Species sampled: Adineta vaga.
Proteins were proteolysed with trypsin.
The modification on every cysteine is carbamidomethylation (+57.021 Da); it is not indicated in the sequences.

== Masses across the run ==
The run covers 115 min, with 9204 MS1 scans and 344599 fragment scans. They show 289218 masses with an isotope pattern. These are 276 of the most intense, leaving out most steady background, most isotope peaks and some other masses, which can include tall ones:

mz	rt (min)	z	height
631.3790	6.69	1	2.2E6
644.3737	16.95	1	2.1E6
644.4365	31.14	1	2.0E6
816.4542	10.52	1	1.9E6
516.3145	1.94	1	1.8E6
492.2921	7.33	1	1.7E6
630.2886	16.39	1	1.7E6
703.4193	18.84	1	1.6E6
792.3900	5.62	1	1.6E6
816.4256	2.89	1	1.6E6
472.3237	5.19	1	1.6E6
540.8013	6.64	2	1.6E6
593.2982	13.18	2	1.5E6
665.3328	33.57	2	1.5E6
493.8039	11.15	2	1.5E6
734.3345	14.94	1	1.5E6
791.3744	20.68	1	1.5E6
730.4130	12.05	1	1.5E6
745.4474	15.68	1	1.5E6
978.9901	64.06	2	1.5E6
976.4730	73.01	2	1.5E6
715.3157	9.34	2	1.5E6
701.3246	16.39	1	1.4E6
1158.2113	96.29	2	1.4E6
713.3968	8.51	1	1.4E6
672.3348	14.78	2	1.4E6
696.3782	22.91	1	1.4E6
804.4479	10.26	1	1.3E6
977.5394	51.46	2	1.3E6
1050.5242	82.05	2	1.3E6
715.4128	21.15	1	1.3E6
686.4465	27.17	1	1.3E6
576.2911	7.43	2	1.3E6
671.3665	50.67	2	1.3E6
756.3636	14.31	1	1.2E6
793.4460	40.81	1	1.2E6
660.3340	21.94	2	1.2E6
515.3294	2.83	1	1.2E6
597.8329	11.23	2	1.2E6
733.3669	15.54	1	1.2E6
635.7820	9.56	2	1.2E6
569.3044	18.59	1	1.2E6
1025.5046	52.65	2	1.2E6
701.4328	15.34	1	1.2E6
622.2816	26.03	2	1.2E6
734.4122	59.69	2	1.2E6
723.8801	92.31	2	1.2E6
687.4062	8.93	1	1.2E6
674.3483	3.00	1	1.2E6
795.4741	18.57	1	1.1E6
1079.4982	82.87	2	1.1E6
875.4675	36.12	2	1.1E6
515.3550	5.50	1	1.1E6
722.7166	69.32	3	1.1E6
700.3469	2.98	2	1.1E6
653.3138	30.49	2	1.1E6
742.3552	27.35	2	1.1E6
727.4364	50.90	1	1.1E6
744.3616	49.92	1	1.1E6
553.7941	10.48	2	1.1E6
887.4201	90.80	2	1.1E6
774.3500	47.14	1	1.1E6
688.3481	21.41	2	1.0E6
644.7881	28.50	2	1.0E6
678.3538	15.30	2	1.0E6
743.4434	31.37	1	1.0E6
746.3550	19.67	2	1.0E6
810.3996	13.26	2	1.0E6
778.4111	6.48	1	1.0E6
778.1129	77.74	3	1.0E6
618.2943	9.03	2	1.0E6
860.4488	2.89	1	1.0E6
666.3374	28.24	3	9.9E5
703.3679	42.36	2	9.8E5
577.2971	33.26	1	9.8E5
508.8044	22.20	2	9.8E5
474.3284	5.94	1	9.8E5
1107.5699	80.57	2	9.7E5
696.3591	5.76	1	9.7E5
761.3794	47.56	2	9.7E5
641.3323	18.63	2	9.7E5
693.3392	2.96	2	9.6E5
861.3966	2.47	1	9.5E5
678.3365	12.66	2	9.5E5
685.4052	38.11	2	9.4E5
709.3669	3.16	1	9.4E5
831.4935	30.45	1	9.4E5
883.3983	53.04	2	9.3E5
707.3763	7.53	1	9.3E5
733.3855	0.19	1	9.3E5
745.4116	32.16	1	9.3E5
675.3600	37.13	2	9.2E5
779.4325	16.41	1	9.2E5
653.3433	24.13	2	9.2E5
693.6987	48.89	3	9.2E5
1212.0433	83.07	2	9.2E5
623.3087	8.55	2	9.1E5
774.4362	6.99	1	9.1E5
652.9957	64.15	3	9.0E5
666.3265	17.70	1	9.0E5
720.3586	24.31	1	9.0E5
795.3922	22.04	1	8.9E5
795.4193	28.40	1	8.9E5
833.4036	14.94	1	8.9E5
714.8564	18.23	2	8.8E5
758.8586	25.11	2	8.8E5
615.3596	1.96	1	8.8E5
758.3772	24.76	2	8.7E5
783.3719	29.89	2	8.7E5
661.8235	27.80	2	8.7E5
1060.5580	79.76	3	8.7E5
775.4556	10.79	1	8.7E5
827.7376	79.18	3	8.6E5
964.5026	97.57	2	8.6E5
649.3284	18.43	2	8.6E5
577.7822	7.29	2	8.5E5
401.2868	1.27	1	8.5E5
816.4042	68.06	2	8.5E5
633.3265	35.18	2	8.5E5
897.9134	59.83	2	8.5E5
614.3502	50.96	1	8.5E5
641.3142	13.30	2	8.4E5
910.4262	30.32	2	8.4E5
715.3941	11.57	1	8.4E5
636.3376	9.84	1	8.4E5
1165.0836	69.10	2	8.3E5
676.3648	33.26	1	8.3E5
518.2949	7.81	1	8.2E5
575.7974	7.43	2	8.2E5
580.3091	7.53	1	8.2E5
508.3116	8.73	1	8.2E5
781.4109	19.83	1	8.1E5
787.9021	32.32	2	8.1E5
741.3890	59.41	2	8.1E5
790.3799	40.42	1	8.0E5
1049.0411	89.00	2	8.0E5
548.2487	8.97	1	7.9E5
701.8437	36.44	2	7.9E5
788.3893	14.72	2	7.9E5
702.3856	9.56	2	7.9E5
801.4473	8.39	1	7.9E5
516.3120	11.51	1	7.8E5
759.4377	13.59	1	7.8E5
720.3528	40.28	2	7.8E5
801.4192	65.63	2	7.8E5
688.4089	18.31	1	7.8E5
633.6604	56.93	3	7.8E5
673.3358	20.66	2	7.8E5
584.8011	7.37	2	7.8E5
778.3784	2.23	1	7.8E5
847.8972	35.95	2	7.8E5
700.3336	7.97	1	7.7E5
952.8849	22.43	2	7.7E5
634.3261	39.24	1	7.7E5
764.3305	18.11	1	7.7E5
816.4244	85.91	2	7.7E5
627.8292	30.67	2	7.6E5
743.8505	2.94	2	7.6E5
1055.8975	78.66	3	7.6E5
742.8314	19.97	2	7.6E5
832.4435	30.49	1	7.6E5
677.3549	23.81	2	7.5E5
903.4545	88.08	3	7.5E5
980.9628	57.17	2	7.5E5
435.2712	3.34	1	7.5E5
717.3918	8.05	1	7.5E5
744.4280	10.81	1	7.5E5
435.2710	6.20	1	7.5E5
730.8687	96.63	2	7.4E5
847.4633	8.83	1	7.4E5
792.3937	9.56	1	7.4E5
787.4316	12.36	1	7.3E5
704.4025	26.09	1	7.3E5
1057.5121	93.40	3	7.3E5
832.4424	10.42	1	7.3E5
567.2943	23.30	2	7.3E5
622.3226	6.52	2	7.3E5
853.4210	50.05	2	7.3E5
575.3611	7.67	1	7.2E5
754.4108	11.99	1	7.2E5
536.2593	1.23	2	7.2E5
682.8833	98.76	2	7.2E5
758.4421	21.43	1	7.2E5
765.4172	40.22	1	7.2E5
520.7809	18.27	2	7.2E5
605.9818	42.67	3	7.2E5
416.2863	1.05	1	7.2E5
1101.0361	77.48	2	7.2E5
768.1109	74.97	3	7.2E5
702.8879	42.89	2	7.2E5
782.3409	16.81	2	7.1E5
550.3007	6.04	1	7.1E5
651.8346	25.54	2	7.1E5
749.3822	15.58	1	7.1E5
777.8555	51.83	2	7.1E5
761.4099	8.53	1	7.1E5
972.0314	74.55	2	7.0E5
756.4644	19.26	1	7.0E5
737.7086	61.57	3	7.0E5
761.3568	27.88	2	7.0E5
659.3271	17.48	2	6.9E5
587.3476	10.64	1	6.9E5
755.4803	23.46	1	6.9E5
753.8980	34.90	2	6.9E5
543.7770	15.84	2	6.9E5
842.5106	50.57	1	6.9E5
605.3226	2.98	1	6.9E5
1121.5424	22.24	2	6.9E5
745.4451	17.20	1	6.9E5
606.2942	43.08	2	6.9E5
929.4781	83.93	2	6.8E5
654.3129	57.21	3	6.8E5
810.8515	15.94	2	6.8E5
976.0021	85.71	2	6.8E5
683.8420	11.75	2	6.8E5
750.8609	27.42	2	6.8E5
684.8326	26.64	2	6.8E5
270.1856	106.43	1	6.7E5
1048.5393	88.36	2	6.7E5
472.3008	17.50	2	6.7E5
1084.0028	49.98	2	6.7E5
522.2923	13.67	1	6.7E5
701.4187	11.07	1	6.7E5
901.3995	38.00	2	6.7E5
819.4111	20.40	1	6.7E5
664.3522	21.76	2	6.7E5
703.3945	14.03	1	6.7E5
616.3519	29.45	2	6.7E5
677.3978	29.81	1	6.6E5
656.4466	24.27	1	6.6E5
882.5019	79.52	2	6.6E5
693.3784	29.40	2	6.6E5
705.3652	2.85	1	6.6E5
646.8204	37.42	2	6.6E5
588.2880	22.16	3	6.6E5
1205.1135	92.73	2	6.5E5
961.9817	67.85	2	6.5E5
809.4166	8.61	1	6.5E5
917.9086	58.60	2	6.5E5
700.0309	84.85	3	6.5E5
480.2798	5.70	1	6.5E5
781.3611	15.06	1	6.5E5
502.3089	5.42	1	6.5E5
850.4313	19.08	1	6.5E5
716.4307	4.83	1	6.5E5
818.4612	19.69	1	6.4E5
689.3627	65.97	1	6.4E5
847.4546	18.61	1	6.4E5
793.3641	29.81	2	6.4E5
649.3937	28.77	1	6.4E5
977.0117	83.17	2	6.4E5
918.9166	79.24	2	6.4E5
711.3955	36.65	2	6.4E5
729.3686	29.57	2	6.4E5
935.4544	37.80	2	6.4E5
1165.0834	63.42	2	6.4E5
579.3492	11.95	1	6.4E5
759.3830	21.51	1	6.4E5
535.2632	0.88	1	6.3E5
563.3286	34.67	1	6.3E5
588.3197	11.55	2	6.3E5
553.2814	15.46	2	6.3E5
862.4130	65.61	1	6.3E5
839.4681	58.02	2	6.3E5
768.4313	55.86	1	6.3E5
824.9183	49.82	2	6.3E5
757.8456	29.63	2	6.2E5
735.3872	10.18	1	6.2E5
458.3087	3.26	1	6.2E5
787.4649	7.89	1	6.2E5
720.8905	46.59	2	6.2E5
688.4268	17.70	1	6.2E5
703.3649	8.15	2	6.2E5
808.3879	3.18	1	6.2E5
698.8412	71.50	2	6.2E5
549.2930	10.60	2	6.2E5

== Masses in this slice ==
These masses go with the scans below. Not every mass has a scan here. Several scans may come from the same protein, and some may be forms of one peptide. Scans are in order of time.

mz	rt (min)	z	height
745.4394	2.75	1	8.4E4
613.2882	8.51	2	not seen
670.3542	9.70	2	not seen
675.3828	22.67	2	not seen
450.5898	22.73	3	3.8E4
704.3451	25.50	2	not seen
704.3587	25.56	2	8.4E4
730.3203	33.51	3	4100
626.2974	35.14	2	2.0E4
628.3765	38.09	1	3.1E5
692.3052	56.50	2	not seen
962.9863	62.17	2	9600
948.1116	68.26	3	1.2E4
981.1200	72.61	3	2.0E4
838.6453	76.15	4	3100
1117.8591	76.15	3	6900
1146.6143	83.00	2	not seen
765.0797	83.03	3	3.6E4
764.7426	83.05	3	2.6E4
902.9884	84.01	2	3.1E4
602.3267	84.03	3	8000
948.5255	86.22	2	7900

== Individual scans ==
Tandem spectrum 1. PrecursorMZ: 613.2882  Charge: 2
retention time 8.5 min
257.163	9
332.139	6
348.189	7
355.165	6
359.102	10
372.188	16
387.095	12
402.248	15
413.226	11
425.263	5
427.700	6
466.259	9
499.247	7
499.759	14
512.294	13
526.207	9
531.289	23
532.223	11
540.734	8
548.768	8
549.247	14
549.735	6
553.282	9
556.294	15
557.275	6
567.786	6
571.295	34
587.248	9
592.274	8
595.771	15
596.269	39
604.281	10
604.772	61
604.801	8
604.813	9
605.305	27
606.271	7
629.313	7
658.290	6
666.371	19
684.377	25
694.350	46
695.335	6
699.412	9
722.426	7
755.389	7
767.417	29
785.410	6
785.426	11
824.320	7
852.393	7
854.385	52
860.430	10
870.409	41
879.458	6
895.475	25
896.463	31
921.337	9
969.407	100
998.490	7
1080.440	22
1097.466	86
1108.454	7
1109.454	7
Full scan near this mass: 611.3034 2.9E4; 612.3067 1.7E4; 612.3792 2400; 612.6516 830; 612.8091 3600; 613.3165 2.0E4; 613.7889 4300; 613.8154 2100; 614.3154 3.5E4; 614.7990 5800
Putative peptide: KQDCYENIR (99%)
Ion assignments:
| m/z | ion |
|---|---|
| 402.248 | y3 |
| 531.289 | y4 |
| 694.350 | y5 |
| 854.385 | y6 |
| 427.700 | y6++ |
| 969.407 | y7 |
| 1097.466 | y8 |
| 549.247 | y8++ |
| 257.163 | b2 |
| 372.188 | b3 |
| 532.223 | b4 |
| 824.320 | b6 |
| 1080.440 | y8-NH3 |
| 540.734 | y8-NH3++ |
| 355.165 | b3-NH3 |
| 921.337 | b7-NH3 |
| 604.281 | precursor-H2O++ |
| 604.772 | precursor-NH3++ |

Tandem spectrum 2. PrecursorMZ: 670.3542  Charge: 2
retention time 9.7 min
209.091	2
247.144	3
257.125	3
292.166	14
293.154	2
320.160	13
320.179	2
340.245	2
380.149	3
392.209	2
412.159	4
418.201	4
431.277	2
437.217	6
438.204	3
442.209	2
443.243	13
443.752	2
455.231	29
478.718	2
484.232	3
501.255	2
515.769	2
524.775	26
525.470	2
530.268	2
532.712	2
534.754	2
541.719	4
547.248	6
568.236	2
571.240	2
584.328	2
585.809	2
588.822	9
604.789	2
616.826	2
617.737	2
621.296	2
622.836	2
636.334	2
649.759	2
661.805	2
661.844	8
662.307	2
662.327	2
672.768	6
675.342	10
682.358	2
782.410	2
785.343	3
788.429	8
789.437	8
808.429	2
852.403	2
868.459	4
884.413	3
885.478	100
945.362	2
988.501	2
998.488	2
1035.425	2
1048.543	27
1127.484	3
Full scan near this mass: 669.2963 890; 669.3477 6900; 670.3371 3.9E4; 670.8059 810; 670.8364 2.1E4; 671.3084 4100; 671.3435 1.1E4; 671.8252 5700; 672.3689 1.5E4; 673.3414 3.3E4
Putative peptide: YKYPLKENER (99%)
Ion assignments:
| m/z | ion |
|---|---|
| 418.201 | y3 |
| 547.248 | y4 |
| 675.342 | y5 |
| 788.429 | y6 |
| 885.478 | y7 |
| 443.243 | y7++ |
| 1048.543 | y8 |
| 524.775 | y8++ |
| 588.822 | y9++ |
| 292.166 | b2 |
| 455.231 | b3 |
| 868.459 | y7-NH3 |
| 515.769 | y8-H2O++ |
| 437.217 | b3-H2O |
| 438.204 | b3-NH3 |
| 661.844 | precursor-NH3++ |
| 789.437 | y6 isotope |

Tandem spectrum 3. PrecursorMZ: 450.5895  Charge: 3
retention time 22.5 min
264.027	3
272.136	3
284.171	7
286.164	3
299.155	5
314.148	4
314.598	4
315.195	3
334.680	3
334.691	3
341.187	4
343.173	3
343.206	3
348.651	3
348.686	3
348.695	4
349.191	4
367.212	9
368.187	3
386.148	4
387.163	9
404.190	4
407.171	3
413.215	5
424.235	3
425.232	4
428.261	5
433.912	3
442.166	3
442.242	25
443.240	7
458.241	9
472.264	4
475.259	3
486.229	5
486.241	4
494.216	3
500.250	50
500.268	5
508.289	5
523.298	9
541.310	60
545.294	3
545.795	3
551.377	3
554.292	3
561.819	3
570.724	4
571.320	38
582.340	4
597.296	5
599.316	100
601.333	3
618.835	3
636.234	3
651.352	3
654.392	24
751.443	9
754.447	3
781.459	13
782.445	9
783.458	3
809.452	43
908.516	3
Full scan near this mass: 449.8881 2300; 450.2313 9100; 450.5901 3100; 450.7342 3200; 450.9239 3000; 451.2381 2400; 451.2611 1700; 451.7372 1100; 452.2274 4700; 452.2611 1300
Putative peptide: IDRDVPLVTGHK (99%)
Ion assignments:
| m/z | ion |
|---|---|
| 284.171 | y2 |
| 341.187 | y3 |
| 442.242 | y4 |
| 541.310 | y5 |
| 654.392 | y6 |
| 751.443 | y7 |
| 618.835 | y11++ |
| 500.250 | b4 |
| 599.316 | b5 |
| 348.686 | b6++ |
| 809.452 | b7 |
| 908.516 | b8 |
| 424.235 | y4-H2O |
| 523.298 | y5-H2O |
| 367.212 | b3-H2O |
| 368.187 | b3-NH3 |
| 571.320 | a5 |
| 781.459 | a7 |
| 272.136 | int. DR |
| 387.163 | int. DRD |
| 486.229 | int. DRDV |

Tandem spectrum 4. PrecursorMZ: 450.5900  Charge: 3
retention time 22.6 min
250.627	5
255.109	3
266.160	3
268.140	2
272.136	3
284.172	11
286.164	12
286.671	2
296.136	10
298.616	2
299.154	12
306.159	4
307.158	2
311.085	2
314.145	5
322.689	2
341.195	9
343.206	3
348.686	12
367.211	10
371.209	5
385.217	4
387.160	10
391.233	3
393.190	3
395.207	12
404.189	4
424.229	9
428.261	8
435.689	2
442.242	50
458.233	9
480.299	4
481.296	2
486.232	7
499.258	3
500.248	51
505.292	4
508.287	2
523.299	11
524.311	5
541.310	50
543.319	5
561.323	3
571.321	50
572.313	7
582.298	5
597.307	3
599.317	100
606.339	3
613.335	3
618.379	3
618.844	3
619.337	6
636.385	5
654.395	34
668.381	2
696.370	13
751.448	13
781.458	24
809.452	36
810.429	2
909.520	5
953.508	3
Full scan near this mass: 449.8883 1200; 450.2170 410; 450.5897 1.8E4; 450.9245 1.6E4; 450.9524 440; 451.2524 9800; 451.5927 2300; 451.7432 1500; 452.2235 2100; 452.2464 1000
The same precursor as scan 3 and at about the same time. Shared peaks include that scan's b7, y2, y3, y4, y5, y6, y7 and y11++.
Putative peptide: IDRDVPLVTGHK (99%)
Ion assignments:
| m/z | ion |
|---|---|
| 284.172 | y2 |
| 341.195 | y3 |
| 442.242 | y4 |
| 541.310 | y5 |
| 654.395 | y6 |
| 751.448 | y7 |
| 561.323 | y10++ |
| 618.844 | y11++ |
| 385.217 | b3 |
| 500.248 | b4 |
| 250.627 | b4++ |
| 599.317 | b5 |
| 696.370 | b6 |
| 348.686 | b6++ |
| 809.452 | b7 |
| 505.292 | b9++ |
| 266.160 | y2-H2O |
| 424.229 | y4-H2O |
| 523.299 | y5-H2O |
| 636.385 | y6-H2O |
| 367.211 | b3-H2O |
| 582.298 | b5-NH3 |
| 571.321 | a5 |
| 781.458 | a7 |
| 272.136 | int. DR |
| 296.136 | int. TGH |
| 395.207 | int. VTGH |
| 486.232 | int. DRDV |

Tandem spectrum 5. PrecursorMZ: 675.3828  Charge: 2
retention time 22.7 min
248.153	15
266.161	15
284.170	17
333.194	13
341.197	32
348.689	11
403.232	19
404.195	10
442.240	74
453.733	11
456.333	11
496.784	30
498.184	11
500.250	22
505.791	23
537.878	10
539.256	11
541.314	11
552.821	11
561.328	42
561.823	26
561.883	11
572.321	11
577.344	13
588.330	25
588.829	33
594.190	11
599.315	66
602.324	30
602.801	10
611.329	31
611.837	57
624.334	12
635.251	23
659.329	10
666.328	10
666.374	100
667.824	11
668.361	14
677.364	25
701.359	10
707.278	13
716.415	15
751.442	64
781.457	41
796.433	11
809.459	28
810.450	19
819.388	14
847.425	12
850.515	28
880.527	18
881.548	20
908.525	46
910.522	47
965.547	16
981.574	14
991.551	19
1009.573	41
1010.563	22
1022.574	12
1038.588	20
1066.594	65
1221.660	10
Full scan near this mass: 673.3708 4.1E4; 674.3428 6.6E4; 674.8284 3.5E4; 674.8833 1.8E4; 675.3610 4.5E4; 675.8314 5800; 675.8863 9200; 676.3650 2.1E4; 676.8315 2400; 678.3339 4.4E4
The same neutral mass as scan 4, in a different charge state and at about the same time. The peaks in common include that scan's b6++, b7, y2, y3, y4, y5, y7 and y10++.
Putative peptide: IDRDVPLVTGHK (99%)
Ion assignments:
| m/z | ion |
|---|---|
| 284.170 | y2 |
| 341.197 | y3 |
| 442.240 | y4 |
| 541.314 | y5 |
| 751.442 | y7 |
| 850.515 | y8 |
| 965.547 | y9 |
| 561.328 | y10++ |
| 500.250 | b4 |
| 599.315 | b5 |
| 348.689 | b6++ |
| 809.459 | b7 |
| 908.525 | b8 |
| 1009.573 | b9 |
| 1066.594 | b10 |
| 602.324 | b11++ |
| 266.161 | y2-H2O |
| 552.821 | y10-NH3++ |
| 991.551 | b9-H2O |
| 496.784 | b9-NH3++ |
| 781.457 | a7 |
| 880.527 | a8 |
| 981.574 | a9 |
| 666.374 | precursor-H2O++ |

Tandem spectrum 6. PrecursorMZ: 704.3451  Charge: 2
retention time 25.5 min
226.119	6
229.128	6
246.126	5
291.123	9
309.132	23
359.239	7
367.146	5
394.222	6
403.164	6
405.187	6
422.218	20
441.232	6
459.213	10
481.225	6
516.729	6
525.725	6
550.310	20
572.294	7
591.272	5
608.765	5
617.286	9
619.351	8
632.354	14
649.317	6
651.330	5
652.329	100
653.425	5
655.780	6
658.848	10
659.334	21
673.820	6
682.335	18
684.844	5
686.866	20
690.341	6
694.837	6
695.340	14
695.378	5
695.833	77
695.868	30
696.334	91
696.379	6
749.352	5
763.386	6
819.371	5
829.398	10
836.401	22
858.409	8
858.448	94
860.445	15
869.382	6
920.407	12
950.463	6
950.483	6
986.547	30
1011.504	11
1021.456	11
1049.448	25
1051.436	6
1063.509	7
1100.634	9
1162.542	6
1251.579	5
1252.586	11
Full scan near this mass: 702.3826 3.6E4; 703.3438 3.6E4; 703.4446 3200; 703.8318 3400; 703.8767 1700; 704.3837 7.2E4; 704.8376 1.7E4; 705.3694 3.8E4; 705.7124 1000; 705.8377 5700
Putative peptide: RGMNISTCEIAR (99%)
Ion assignments:
| m/z | ion |
|---|---|
| 359.239 | y3 |
| 749.352 | y6 |
| 836.401 | y7 |
| 1063.509 | y9 |
| 1251.579 | y11 |
| 459.213 | b4 |
| 572.294 | b5 |
| 659.334 | b6 |
| 920.407 | b8 |
| 1049.448 | b9 |
| 1162.542 | b10 |
| 617.286 | b11++ |
| 229.128 | y2-NH3 |
| 819.371 | y7-NH3 |
| 608.765 | b11-NH3++ |
| 1021.456 | a9 |
| 695.340 | precursor-H2O++ |
| 695.833 | precursor-NH3++ |
| 403.164 | int. CEI |
| 696.334 | precursor-NH3++ isotope |

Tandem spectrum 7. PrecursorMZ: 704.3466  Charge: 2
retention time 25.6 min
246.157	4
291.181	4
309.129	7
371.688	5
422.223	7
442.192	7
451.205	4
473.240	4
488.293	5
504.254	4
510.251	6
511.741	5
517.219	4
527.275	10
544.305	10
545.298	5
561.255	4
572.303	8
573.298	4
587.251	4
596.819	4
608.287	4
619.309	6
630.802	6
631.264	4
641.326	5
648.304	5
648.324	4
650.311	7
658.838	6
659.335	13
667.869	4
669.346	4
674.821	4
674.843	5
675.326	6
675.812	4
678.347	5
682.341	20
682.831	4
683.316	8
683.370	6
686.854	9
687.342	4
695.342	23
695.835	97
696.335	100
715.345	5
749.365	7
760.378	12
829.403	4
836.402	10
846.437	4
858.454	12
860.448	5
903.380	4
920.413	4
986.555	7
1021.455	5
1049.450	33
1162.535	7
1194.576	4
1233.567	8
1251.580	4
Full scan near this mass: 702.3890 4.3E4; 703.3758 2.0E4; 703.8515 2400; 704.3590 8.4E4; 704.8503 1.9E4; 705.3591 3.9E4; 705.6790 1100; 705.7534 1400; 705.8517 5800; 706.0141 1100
Same precursor as scan 6 and at about the same time. Shared peaks include that scan's b5, b6, b8, b9, b10, y6, y7 and y11.
Putative peptide: RGMNISTCEIAR (99%)
Ion assignments:
| m/z | ion |
|---|---|
| 246.157 | y2 |
| 648.304 | y5 |
| 749.365 | y6 |
| 836.402 | y7 |
| 1194.576 | y10 |
| 1251.580 | y11 |
| 572.303 | b5 |
| 659.335 | b6 |
| 760.378 | b7 |
| 920.413 | b8 |
| 1049.450 | b9 |
| 1162.535 | b10 |
| 1233.567 | b11 |
| 442.192 | b4-NH3 |
| 641.326 | b6-H2O |
| 371.688 | b7-H2O++ |
| 903.380 | b8-NH3 |
| 608.287 | b11-H2O++ |
| 544.305 | a5 |
| 1021.455 | a9 |
| 695.342 | precursor-H2O++ |
| 695.835 | precursor-NH3++ |
| 696.335 | precursor-NH3++ isotope |

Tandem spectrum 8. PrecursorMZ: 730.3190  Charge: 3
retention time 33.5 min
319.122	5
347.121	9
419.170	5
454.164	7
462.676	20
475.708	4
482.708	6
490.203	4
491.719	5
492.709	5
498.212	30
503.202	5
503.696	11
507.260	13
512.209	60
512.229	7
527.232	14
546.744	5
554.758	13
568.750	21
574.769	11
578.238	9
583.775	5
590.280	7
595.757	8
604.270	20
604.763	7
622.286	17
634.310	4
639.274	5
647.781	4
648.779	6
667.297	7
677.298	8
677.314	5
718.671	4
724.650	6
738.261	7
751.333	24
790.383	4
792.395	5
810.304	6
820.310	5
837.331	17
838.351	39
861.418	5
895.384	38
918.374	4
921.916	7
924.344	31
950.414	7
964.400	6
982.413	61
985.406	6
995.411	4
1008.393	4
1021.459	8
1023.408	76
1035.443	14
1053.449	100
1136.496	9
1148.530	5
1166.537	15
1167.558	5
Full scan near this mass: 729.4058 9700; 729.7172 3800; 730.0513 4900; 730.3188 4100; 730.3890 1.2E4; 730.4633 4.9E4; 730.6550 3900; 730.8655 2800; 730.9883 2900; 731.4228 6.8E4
Putative peptide: WCPHNDNVIASGSEDCTVK (99%)
Ion assignments:
| m/z | ion |
|---|---|
| 507.260 | y4 |
| 622.286 | y5 |
| 751.333 | y6 |
| 838.351 | y7 |
| 895.384 | y8 |
| 982.413 | y9 |
| 491.719 | y9++ |
| 1053.449 | y10 |
| 527.232 | y10++ |
| 1166.537 | y11 |
| 583.775 | y11++ |
| 921.916 | y17++ |
| 347.121 | b2 |
| 810.304 | b6 |
| 924.344 | b7 |
| 462.676 | b7++ |
| 1023.408 | b8 |
| 512.209 | b8++ |
| 1136.496 | b9 |
| 568.750 | b9++ |
| 604.270 | b10++ |
| 647.781 | b11++ |
| 964.400 | y9-H2O |
| 482.708 | y9-H2O++ |
| 1035.443 | y10-H2O |
| 1148.530 | y11-H2O |
| 574.769 | y11-H2O++ |
| 454.164 | b7-NH3++ |
| 503.202 | b8-H2O++ |
| 503.696 | b8-NH3++ |
| 595.757 | b10-NH3++ |
| 639.274 | b11-NH3++ |
| 667.297 | b12-H2O++ |
| 319.122 | a2 |
| 995.411 | a8 |
| 724.650 | precursor-NH3+++ |
| 677.298 | int. PHNDNV |

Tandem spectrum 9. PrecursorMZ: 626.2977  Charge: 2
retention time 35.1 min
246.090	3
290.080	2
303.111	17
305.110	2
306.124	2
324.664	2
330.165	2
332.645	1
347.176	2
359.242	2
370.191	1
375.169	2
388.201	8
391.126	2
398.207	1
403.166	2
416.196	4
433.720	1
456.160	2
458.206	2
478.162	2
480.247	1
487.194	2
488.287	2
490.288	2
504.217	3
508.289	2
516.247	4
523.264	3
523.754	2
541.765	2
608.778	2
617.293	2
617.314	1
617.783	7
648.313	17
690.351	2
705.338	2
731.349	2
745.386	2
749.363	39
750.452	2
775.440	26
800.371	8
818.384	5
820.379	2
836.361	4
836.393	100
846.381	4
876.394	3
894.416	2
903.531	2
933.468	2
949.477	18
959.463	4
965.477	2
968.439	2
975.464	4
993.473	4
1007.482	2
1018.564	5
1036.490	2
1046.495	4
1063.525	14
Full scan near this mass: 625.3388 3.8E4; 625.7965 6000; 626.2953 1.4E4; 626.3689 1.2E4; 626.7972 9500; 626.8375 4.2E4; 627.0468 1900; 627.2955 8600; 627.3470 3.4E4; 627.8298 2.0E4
Relative to scan 6, this peptide measures about 156.09 Da lighter. Shared peaks include that scan's y3, y6, y7 and y9. Shifted by that mass: that scan's b4 to 303.111 (b3 here), b5 to 416.196 (b4 here).
Putative peptide: GMNISTCEIAR (99%)
Ion assignments:
| m/z | ion |
|---|---|
| 359.242 | y3 |
| 488.287 | y4 |
| 648.313 | y5 |
| 324.664 | y5++ |
| 749.363 | y6 |
| 836.393 | y7 |
| 949.477 | y8 |
| 1063.525 | y9 |
| 303.111 | b3 |
| 416.196 | b4 |
| 731.349 | y6-H2O |
| 818.384 | y7-H2O |
| 1046.495 | y9-NH3 |
| 523.264 | y9-H2O++ |
| 523.754 | y9-NH3++ |
| 388.201 | a4 |
| 617.293 | precursor-H2O++ |
| 617.783 | precursor-NH3++ |
| 246.090 | int. MN |
| 290.080 | int. CE |
| 391.126 | int. TCE |
| 403.166 | int. CEI |
| 478.162 | int. STCE |
| 504.217 | int. TCEI |
Likely also present: SFDKPMSTVLK [z=2] - y7 775.440, y8 903.531, b9 993.473, y9 1018.564

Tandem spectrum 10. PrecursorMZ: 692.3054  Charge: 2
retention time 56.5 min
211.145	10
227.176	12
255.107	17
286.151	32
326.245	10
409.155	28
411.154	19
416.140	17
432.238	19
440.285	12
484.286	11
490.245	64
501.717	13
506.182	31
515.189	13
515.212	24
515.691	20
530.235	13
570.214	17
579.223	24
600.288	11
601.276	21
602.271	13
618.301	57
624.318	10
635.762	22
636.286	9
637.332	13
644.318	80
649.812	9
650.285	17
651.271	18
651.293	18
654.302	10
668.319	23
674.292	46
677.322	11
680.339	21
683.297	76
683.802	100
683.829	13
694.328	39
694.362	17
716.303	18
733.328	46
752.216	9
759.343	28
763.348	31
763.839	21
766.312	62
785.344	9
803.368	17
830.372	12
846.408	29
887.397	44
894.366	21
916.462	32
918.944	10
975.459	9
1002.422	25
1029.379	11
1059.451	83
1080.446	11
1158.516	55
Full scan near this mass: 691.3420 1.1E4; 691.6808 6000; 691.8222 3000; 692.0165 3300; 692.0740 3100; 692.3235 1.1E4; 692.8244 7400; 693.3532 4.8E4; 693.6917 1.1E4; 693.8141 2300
Putative peptide: DIYVCDQSNNR (30%)
Ion assignments:
| m/z | ion |
|---|---|
| 490.245 | y4 |
| 618.301 | y5 |
| 733.328 | y6 |
| 651.271 | b5 |
| 766.312 | b6 |
| 894.366 | b7 |
| 600.288 | y5-H2O |
| 601.276 | y5-NH3 |
| 716.303 | y6-NH3 |
| 683.297 | precursor-H2O++ |
| 683.802 | precursor-NH3++ |

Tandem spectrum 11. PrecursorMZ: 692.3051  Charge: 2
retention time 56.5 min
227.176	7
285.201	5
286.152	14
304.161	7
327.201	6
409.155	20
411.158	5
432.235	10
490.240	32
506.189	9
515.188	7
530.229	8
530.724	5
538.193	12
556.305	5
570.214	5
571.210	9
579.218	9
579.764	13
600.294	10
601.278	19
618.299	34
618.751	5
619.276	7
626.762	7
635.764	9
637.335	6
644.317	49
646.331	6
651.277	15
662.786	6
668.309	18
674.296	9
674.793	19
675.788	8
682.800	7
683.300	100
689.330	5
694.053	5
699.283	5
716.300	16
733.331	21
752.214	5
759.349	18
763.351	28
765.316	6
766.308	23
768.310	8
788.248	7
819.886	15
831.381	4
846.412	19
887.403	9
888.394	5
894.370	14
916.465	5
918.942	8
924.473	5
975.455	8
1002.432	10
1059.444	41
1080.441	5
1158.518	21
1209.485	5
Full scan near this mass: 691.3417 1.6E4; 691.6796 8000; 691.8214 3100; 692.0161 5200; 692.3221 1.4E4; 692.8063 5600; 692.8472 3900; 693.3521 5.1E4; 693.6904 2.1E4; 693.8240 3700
Putative peptide: DIYVCDQSNNR (40%)
Ion assignments:
| m/z | ion |
|---|---|
| 490.240 | y4 |
| 618.299 | y5 |
| 733.331 | y6 |
| 651.277 | b5 |
| 766.308 | b6 |
| 894.370 | b7 |
| 1209.485 | b10 |
| 600.294 | y5-H2O |
| 601.278 | y5-NH3 |
| 716.300 | y6-NH3 |
| 683.300 | precursor-H2O++ |

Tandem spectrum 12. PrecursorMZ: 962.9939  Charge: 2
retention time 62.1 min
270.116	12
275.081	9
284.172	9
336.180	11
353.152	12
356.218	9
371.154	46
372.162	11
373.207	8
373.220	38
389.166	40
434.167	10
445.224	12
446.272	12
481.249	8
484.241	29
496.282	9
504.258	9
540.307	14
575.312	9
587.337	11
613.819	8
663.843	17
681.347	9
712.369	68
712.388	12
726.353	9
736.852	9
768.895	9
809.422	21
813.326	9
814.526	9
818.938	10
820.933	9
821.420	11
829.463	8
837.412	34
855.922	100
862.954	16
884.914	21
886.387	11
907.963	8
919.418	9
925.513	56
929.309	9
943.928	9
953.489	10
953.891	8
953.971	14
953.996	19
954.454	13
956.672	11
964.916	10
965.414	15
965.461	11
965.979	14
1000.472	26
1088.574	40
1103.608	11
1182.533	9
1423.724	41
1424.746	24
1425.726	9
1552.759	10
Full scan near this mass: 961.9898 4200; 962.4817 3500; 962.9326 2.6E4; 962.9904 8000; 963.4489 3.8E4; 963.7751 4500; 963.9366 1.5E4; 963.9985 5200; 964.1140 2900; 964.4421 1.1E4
Putative peptide: (ac)-ASSTIPTHYPQLVDPTR (90%)
Ion assignments:
| m/z | ion |
|---|---|
| 373.220 | y3 |
| 925.513 | y8 |
| 1088.574 | y9 |
| 663.843 | y11++ |
| 1423.724 | y12 |
| 712.369 | y12++ |
| 862.954 | y15++ |
| 389.166 | b4 |
| 837.412 | b8 |
| 1000.472 | b9 |
| 1552.759 | b14 |
| 371.154 | b4-H2O |
| 484.241 | b5-H2O |
| 953.996 | precursor-H2O++ |

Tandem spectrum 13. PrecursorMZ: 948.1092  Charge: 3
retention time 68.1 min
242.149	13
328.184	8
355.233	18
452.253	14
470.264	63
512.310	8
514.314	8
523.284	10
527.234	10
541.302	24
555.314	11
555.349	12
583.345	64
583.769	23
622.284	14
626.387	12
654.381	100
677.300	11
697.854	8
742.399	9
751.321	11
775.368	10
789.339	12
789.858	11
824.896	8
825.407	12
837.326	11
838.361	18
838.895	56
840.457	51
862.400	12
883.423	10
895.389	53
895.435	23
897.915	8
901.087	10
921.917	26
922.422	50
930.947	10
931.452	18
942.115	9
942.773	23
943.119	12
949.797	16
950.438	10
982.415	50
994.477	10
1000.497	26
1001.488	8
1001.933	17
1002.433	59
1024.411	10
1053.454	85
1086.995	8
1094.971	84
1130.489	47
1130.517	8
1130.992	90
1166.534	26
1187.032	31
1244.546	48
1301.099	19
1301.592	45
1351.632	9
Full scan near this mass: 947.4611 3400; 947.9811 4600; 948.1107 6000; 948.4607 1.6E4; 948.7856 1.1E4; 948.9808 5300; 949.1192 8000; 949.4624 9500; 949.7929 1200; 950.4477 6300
Compared with scan 8, the neutral mass is about 653.37 Da heavier. Shared peaks include scan 8's y7, y8, y9, y10, y10++, y11, y11++ and y17++. Shifted by that mass, divided by the ion's charge: scan 8's b2 to 1000.497 (b9 here), b8++ to 838.895 (b15++ here), b9++ to 895.435 (b16++ here), b10++ to 930.947 (b17++ here).
Putative peptide: AAVLDIAWCPHNDNVIASGSEDCTVK (99%)
Ion assignments:
| m/z | ion |
|---|---|
| 622.284 | y5 |
| 751.321 | y6 |
| 838.361 | y7 |
| 895.389 | y8 |
| 982.415 | y9 |
| 1053.454 | y10 |
| 527.234 | y10++ |
| 1166.534 | y11 |
| 583.769 | y11++ |
| 921.917 | y17++ |
| 1001.933 | y18++ |
| 1094.971 | y19++ |
| 1130.489 | y20++ |
| 1187.032 | y21++ |
| 1244.546 | y22++ |
| 1301.099 | y23++ |
| 242.149 | b3 |
| 355.233 | b4 |
| 470.264 | b5 |
| 583.345 | b6 |
| 654.381 | b7 |
| 840.457 | b8 |
| 1000.497 | b9 |
| 838.895 | b15++ |
| 895.435 | b16++ |
| 930.947 | b17++ |
| 452.253 | b5-H2O |
| 994.477 | b19-NH3++ |
| 555.349 | a6 |
| 626.387 | a7 |
| 942.115 | precursor-H2O+++ |
| 328.184 | int. VLD |
| 677.300 | int. PHNDNV |
| 922.422 | y17++ isotope |
| 931.452 | b17++ isotope |
| 1130.992 | y20++ isotope |
| 1301.592 | y23++ isotope |

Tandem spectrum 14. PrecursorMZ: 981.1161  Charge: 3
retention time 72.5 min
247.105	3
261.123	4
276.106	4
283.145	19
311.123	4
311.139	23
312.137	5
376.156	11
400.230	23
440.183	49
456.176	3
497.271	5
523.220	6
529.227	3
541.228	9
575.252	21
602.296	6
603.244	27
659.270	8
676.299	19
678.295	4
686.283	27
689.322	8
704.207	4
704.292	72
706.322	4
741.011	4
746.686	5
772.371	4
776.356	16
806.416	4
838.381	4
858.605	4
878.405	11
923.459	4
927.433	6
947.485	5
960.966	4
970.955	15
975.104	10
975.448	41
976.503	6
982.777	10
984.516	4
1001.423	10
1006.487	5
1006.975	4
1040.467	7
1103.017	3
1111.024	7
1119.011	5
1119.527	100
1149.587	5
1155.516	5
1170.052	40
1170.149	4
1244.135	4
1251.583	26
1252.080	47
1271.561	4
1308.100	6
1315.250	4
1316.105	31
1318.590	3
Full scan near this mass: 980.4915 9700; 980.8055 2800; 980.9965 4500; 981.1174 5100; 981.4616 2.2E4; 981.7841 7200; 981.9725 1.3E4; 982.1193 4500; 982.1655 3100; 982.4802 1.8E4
Putative peptide: YFEYTPEAPYIHYINTYSSSDPQR (90%)
Ion assignments:
| m/z | ion |
|---|---|
| 400.230 | y3 |
| 602.296 | y5 |
| 689.322 | y6 |
| 776.356 | y7 |
| 1040.467 | y9 |
| 970.955 | y16++ |
| 1006.487 | y17++ |
| 1119.527 | y19++ |
| 1170.052 | y20++ |
| 1251.583 | y21++ |
| 1316.105 | y22++ |
| 311.139 | b2 |
| 440.183 | b3 |
| 603.244 | b4 |
| 704.292 | b5 |
| 1001.423 | b8 |
| 1271.561 | b21++ |
| 1111.024 | y19-NH3++ |
| 686.283 | b5-H2O |
| 283.145 | a2 |
| 575.252 | a4 |
| 676.299 | a5 |
| 975.104 | precursor-H2O+++ |
| 975.448 | precursor-NH3+++ |
| 261.123 | int. PY |
| 541.228 | int. FEYT |
| 1252.080 | y21++ isotope |

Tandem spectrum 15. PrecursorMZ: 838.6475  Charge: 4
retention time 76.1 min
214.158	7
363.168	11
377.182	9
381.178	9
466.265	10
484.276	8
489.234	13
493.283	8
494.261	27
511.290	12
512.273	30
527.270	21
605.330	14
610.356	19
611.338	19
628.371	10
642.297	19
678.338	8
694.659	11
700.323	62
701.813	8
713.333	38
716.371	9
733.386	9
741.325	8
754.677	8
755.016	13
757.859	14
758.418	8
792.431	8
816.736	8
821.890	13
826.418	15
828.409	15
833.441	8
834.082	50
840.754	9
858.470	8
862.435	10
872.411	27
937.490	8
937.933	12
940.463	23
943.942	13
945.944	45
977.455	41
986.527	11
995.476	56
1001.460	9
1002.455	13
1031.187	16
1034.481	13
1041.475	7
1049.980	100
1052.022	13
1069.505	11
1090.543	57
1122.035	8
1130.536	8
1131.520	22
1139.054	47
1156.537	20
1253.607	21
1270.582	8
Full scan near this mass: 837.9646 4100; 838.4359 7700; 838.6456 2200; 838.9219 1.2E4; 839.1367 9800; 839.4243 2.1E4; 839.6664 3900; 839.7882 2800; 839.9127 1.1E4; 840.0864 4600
Putative peptide: KSELFQEDLYPDTTAEEHAITADEWIDGK (90%)
Ion assignments:
| m/z | ion |
|---|---|
| 1034.481 | y9 |
| 678.338 | y12++ |
| 943.942 | y17++ |
| 1001.460 | y18++ |
| 1049.980 | y19++ |
| 700.323 | y19+++ |
| 1131.520 | y20++ |
| 754.677 | y20+++ |
| 605.330 | b5 |
| 733.386 | b6 |
| 862.435 | b7 |
| 977.455 | b8 |
| 489.234 | b8++ |
| 1090.543 | b9 |
| 1253.607 | b10 |
| 1130.536 | y10-NH3 |
| 1041.475 | y19-NH3++ |
| 716.371 | b6-NH3 |
| 755.016 | y20+++ isotope |

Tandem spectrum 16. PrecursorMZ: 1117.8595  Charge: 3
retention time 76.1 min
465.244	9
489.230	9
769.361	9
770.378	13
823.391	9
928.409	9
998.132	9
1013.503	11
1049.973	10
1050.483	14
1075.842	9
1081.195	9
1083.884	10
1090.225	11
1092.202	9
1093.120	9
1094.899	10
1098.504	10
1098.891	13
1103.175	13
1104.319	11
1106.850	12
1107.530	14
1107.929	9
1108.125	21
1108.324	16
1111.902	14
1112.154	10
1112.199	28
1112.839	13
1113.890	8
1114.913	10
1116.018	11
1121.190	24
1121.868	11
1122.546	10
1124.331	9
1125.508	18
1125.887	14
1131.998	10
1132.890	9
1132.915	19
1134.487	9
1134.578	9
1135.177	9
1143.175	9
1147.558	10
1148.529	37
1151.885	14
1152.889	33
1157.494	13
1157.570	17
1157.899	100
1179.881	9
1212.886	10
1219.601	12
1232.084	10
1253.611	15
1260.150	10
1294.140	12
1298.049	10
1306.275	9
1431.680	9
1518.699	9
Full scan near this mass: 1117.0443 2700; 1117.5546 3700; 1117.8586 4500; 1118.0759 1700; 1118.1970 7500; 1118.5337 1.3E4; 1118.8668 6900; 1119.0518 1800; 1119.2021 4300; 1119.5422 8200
The same neutral mass as scan 15, at another charge and at about the same time. Shared peaks include scan 15's b8++, b10 and y19++.
Putative peptide: KSELFQEDLYPDTTAEEHAITADEWIDGK (60%)
Ion assignments:
| m/z | ion |
|---|---|
| 1147.558 | y10 |
| 1049.973 | y19++ |
| 489.230 | b8++ |
| 1253.611 | b10 |
| 1112.199 | precursor-NH3+++ |
| 1050.483 | y19++ isotope |

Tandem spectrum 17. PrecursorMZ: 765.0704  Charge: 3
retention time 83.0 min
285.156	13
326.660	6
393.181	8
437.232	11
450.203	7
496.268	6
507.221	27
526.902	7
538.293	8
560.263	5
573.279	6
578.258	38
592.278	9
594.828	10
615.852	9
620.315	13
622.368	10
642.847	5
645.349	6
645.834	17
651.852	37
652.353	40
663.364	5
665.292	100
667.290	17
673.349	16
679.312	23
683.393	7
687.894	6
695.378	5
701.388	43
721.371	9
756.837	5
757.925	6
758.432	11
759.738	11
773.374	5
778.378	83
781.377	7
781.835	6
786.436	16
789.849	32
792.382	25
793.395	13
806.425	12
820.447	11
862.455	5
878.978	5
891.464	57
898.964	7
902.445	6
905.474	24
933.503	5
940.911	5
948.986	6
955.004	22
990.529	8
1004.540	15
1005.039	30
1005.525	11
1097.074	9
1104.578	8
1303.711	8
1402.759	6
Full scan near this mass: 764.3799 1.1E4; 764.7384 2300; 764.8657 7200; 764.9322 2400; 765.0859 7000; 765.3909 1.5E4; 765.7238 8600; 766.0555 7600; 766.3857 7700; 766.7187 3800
Putative peptide: VGQVLWHPSALNVLLSAGGDMK via the M+1 peak (85%)
Ion assignments:
| m/z | ion |
|---|---|
| 393.181 | y3 |
| 450.203 | y4 |
| 507.221 | y5 |
| 578.258 | y6 |
| 665.292 | y7 |
| 778.378 | y8 |
| 891.464 | y9 |
| 990.529 | y10 |
| 1104.578 | y11 |
| 955.004 | y18++ |
| 1097.074 | y21++ |
| 285.156 | b3 |
| 683.393 | b6 |
| 820.447 | b7 |
| 1004.540 | b9 |
| 538.293 | b10++ |
| 594.828 | b11++ |
| 651.852 | b12++ |
| 701.388 | b13++ |
| 757.925 | b14++ |
| 437.232 | y9-H2O++ |
| 642.847 | b12-H2O++ |
| 652.353 | b12++ isotope |
| 758.432 | b14++ isotope |

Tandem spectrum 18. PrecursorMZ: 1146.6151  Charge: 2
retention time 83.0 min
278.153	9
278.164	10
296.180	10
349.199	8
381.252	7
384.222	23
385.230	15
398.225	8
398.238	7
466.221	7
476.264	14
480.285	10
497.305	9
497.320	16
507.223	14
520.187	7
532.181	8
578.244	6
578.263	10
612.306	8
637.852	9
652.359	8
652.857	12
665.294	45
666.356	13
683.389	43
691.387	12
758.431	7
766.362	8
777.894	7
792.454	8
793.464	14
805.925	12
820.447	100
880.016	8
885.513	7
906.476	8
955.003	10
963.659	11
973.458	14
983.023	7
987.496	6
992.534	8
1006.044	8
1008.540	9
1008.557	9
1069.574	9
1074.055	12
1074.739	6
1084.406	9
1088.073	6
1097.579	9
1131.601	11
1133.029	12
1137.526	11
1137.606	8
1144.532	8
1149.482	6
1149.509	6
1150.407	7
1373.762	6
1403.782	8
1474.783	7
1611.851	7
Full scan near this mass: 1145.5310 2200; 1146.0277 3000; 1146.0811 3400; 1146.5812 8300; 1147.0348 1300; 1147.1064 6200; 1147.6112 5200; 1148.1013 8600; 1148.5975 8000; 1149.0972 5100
Putative peptide: VGQVLWHPSALNVLLSAGGDMK (90%)
Ion assignments:
| m/z | ion |
|---|---|
| 278.153 | y2 |
| 507.223 | y5 |
| 578.263 | y6 |
| 665.294 | y7 |
| 955.003 | y18++ |
| 384.222 | b4 |
| 497.305 | b5 |
| 683.389 | b6 |
| 820.447 | b7 |
| 1088.073 | y21-H2O++ |
| 480.285 | b5-NH3 |
| 666.356 | b6-NH3 |
| 987.496 | b9-NH3 |
| 792.454 | a7 |
| 1137.606 | precursor-H2O++ |
| 398.238 | int. GQVL |

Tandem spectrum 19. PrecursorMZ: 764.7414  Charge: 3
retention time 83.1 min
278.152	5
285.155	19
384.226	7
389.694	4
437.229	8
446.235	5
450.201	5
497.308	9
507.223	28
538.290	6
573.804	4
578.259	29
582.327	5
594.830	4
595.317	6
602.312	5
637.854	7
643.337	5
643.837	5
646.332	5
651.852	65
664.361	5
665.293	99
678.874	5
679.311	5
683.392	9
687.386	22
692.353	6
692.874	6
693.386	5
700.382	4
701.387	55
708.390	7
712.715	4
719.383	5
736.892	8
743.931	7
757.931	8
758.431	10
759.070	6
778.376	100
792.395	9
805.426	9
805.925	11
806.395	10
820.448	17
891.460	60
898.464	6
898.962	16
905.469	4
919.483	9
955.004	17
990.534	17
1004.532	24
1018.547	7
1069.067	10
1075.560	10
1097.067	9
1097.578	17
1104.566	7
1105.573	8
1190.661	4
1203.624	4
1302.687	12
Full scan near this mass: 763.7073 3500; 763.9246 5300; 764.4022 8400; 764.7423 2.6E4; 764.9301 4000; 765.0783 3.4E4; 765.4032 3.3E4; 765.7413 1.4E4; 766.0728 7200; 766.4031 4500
The same neutral mass as scan 18, at another charge and at about the same time. Shared peaks include that scan's b5, b6, b7, y2, y5, y6, y7 and y18++.
Putative peptide: VGQVLWHPSALNVLLSAGGDMK (99%)
Ion assignments:
| m/z | ion |
|---|---|
| 278.152 | y2 |
| 450.201 | y4 |
| 507.223 | y5 |
| 578.259 | y6 |
| 665.293 | y7 |
| 778.376 | y8 |
| 389.694 | y8++ |
| 891.460 | y9 |
| 446.235 | y9++ |
| 990.534 | y10 |
| 1104.566 | y11 |
| 736.892 | y15++ |
| 805.426 | y16++ |
| 898.464 | y17++ |
| 955.004 | y18++ |
| 712.715 | y20+++ |
| 1097.067 | y21++ |
| 285.155 | b3 |
| 384.226 | b4 |
| 497.308 | b5 |
| 683.392 | b6 |
| 820.448 | b7 |
| 1004.532 | b9 |
| 1075.560 | b10 |
| 538.290 | b10++ |
| 594.830 | b11++ |
| 1302.687 | b12 |
| 651.852 | b12++ |
| 701.387 | b13++ |
| 757.931 | b14++ |
| 437.229 | y9-H2O++ |
| 643.337 | b12-NH3++ |
| 692.874 | b13-NH3++ |
| 759.070 | precursor-NH3+++ |
| 582.327 | int. PSALNV |
| 643.837 | b12-NH3++ isotope |
| 758.431 | b14++ isotope |
| 805.925 | y16++ isotope |
| 1097.578 | y21++ isotope |
| 1105.573 | y11 isotope |

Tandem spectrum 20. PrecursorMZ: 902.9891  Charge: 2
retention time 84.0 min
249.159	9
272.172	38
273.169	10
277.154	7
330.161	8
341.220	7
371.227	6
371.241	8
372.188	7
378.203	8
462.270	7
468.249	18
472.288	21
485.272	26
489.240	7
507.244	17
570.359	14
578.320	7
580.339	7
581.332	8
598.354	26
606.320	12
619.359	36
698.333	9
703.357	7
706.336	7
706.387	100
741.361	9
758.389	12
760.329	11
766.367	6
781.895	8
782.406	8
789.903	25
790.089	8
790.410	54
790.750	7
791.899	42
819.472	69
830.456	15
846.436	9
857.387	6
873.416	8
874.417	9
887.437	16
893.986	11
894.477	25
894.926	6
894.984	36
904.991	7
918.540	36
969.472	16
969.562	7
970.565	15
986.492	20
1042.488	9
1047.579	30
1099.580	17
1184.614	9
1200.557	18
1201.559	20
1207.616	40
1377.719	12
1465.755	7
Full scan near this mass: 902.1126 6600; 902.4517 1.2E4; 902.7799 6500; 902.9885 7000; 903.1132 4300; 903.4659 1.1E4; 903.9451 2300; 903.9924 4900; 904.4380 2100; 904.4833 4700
Putative peptide: LLNSGLCEVISFTVPR (99%)
Ion assignments:
| m/z | ion |
|---|---|
| 272.172 | y2 |
| 371.241 | y3 |
| 472.288 | y4 |
| 619.359 | y5 |
| 706.387 | y6 |
| 819.472 | y7 |
| 918.540 | y8 |
| 1047.579 | y9 |
| 1207.616 | y10 |
| 1377.719 | y12 |
| 789.903 | y14++ |
| 846.436 | y15++ |
| 341.220 | b3 |
| 485.272 | b5 |
| 598.354 | b6 |
| 758.389 | b7 |
| 887.437 | b8 |
| 986.492 | b9 |
| 1099.580 | b10 |
| 468.249 | b5-NH3 |
| 580.339 | b6-H2O |
| 581.332 | b6-NH3 |
| 741.361 | b7-NH3 |
| 969.472 | b9-NH3 |
| 570.359 | a6 |
| 893.986 | precursor-H2O++ |
| 894.477 | precursor-NH3++ |
| 372.188 | int. LNSG |
| 894.984 | precursor-NH3++ isotope |

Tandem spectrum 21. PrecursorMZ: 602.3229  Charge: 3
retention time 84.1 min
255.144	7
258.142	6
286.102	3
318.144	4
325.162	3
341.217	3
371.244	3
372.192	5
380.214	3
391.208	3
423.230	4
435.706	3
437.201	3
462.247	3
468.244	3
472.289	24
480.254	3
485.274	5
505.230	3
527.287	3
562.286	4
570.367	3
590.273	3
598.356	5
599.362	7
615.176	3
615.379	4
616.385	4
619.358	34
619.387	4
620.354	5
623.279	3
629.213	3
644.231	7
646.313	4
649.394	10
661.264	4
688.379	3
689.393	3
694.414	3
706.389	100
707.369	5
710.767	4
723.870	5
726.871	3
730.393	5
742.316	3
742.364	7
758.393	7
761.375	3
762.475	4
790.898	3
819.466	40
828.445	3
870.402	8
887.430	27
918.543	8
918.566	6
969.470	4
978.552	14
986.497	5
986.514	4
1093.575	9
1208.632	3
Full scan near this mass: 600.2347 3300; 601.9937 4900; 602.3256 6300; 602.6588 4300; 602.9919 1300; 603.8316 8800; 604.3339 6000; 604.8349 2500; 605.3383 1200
Same neutral mass as scan 20, at another charge and at about the same time. Recurring here: that scan's b8, b9, y3, y4, y5, y6, y7 and y8.
Putative peptide: LLNSGLCEVISFTVPR (99%)
Ion assignments:
| m/z | ion |
|---|---|
| 371.244 | y3 |
| 472.289 | y4 |
| 619.358 | y5 |
| 706.389 | y6 |
| 819.466 | y7 |
| 918.543 | y8 |
| 341.217 | b3 |
| 485.274 | b5 |
| 598.356 | b6 |
| 758.393 | b7 |
| 887.430 | b8 |
| 986.497 | b9 |
| 255.144 | y2-NH3 |
| 688.379 | y6-H2O |
| 723.870 | y13-H2O++ |
| 468.244 | b5-NH3 |
| 870.402 | b8-NH3 |
| 969.470 | b9-NH3 |
| 730.393 | a7 |

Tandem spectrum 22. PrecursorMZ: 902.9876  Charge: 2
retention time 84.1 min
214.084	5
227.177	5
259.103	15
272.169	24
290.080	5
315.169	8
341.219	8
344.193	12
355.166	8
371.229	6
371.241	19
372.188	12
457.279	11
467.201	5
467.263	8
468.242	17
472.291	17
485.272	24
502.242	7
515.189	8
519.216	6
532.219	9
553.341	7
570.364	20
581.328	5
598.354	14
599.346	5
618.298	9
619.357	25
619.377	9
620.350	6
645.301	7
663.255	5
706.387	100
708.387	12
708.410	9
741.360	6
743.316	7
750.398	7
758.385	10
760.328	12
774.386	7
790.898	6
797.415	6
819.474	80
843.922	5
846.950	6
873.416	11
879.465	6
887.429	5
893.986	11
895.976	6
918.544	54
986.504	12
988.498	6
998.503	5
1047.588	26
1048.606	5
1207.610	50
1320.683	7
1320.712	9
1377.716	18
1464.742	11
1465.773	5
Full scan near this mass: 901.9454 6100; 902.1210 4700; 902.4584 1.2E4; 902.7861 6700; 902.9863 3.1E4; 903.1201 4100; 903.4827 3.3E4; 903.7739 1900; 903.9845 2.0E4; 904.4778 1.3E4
The same precursor as scan 20 and at about the same time. The peaks in common include scan 20's y4, y5, y6, y7, y8, y9, y10 and y12.
Putative peptide: LLNSGLCEVISFTVPR (99%)
Ion assignments:
| m/z | ion |
|---|---|
| 272.169 | y2 |
| 371.241 | y3 |
| 472.291 | y4 |
| 619.357 | y5 |
| 706.387 | y6 |
| 819.474 | y7 |
| 918.544 | y8 |
| 1047.588 | y9 |
| 1207.610 | y10 |
| 1320.712 | y11 |
| 1377.716 | y12 |
| 1464.742 | y13 |
| 227.177 | b2 |
| 341.219 | b3 |
| 485.272 | b5 |
| 598.354 | b6 |
| 758.385 | b7 |
| 887.429 | b8 |
| 986.504 | b9 |
| 467.263 | b5-H2O |
| 468.242 | b5-NH3 |
| 581.328 | b6-NH3 |
| 741.360 | b7-NH3 |
| 457.279 | a5 |
| 570.364 | a6 |
| 893.986 | precursor-H2O++ |
| 259.103 | int. NSG |
| 290.080 | int. CE |
| 315.169 | int. LNS |
| 372.188 | int. LNSG |

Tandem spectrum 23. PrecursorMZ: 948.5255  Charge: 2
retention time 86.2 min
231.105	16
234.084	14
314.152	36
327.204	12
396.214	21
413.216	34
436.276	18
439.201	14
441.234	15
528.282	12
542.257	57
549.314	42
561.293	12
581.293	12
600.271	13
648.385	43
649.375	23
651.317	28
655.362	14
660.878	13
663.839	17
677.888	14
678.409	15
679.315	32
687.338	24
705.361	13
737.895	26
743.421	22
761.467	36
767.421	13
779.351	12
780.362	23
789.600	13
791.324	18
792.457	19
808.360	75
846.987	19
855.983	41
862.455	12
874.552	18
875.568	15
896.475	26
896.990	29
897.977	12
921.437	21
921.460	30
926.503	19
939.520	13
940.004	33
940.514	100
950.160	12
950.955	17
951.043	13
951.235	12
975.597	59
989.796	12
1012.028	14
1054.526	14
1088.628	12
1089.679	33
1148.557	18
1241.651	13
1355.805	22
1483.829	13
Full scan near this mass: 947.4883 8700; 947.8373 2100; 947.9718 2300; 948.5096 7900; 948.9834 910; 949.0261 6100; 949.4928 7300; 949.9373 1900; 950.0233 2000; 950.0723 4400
Putative peptide: none found

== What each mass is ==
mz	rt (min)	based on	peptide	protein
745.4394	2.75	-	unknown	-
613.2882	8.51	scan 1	KQDCYENIR	Coronin (A0A814AGC7)
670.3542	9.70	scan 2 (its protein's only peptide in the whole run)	YKYPLKENER	(S)-3-amino-2-methylpropionate transaminase (A0A819U8Q4) (rests on one peptide)
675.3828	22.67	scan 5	IDRDVPLVTGHK	Coronin (A0A814AGC7)
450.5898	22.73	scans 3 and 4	IDRDVPLVTGHK	Coronin (A0A814AGC7)
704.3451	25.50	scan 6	RGMNISTCEIAR	Coronin (A0A814AGC7)
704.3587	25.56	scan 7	RGMNISTCEIAR	Coronin (A0A814AGC7)
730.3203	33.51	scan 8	WCPHNDNVIASGSEDCTVK	Coronin (A0A814AGC7)
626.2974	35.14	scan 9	GMNISTCEIAR	Coronin (A0A814AGC7)
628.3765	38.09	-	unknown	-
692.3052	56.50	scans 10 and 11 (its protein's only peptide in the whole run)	DIYVCDQSNNR (only a guess)	Apple domain-containing protein (A0A819R5H9), if the peptide is right (rests on one peptide)
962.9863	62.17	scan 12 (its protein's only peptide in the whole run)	(ac)-ASSTIPTHYPQLVDPTR	Uncharacterized protein (A0A815WTX8) (rests on one peptide)
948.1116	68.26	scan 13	AAVLDIAWCPHNDNVIASGSEDCTVK	Coronin (A0A814AGC7)
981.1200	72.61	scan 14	YFEYTPEAPYIHYINTYSSSDPQR	a variant or close relative of Coronin (A0A814AGC7)
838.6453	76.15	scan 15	KSELFQEDLYPDTTAEEHAITADEWIDGK	a variant or close relative of Coronin (A0A814AGC7)
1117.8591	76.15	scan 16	KSELFQEDLYPDTTAEEHAITADEWIDGK (uncertain)	a variant or close relative of Coronin (A0A814AGC7), if the peptide is right
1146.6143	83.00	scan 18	VGQVLWHPSALNVLLSAGGDMK	a variant or close relative of Coronin (A0A814AGC7)
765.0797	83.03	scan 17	VGQVLWHPSALNVLLSAGGDMK via the M+1 peak	a variant or close relative of Coronin (A0A814AGC7)
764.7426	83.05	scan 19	VGQVLWHPSALNVLLSAGGDMK	a variant or close relative of Coronin (A0A814AGC7)
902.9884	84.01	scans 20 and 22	LLNSGLCEVISFTVPR	Coronin (A0A814AGC7)
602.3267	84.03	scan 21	LLNSGLCEVISFTVPR	Coronin (A0A814AGC7)
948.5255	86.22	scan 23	unknown	-

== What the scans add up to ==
- Scans 1, 3, 4, 5, 6, 7, 8, 9, 13, 14, 15, 17, 18, 19, 20, 21 and 22: 10 peptides of Coronin (IZO911_LOCUS11686, A0A814AGC7, Adineta steineri) or of its close relatives. Scan 16 may belong here too.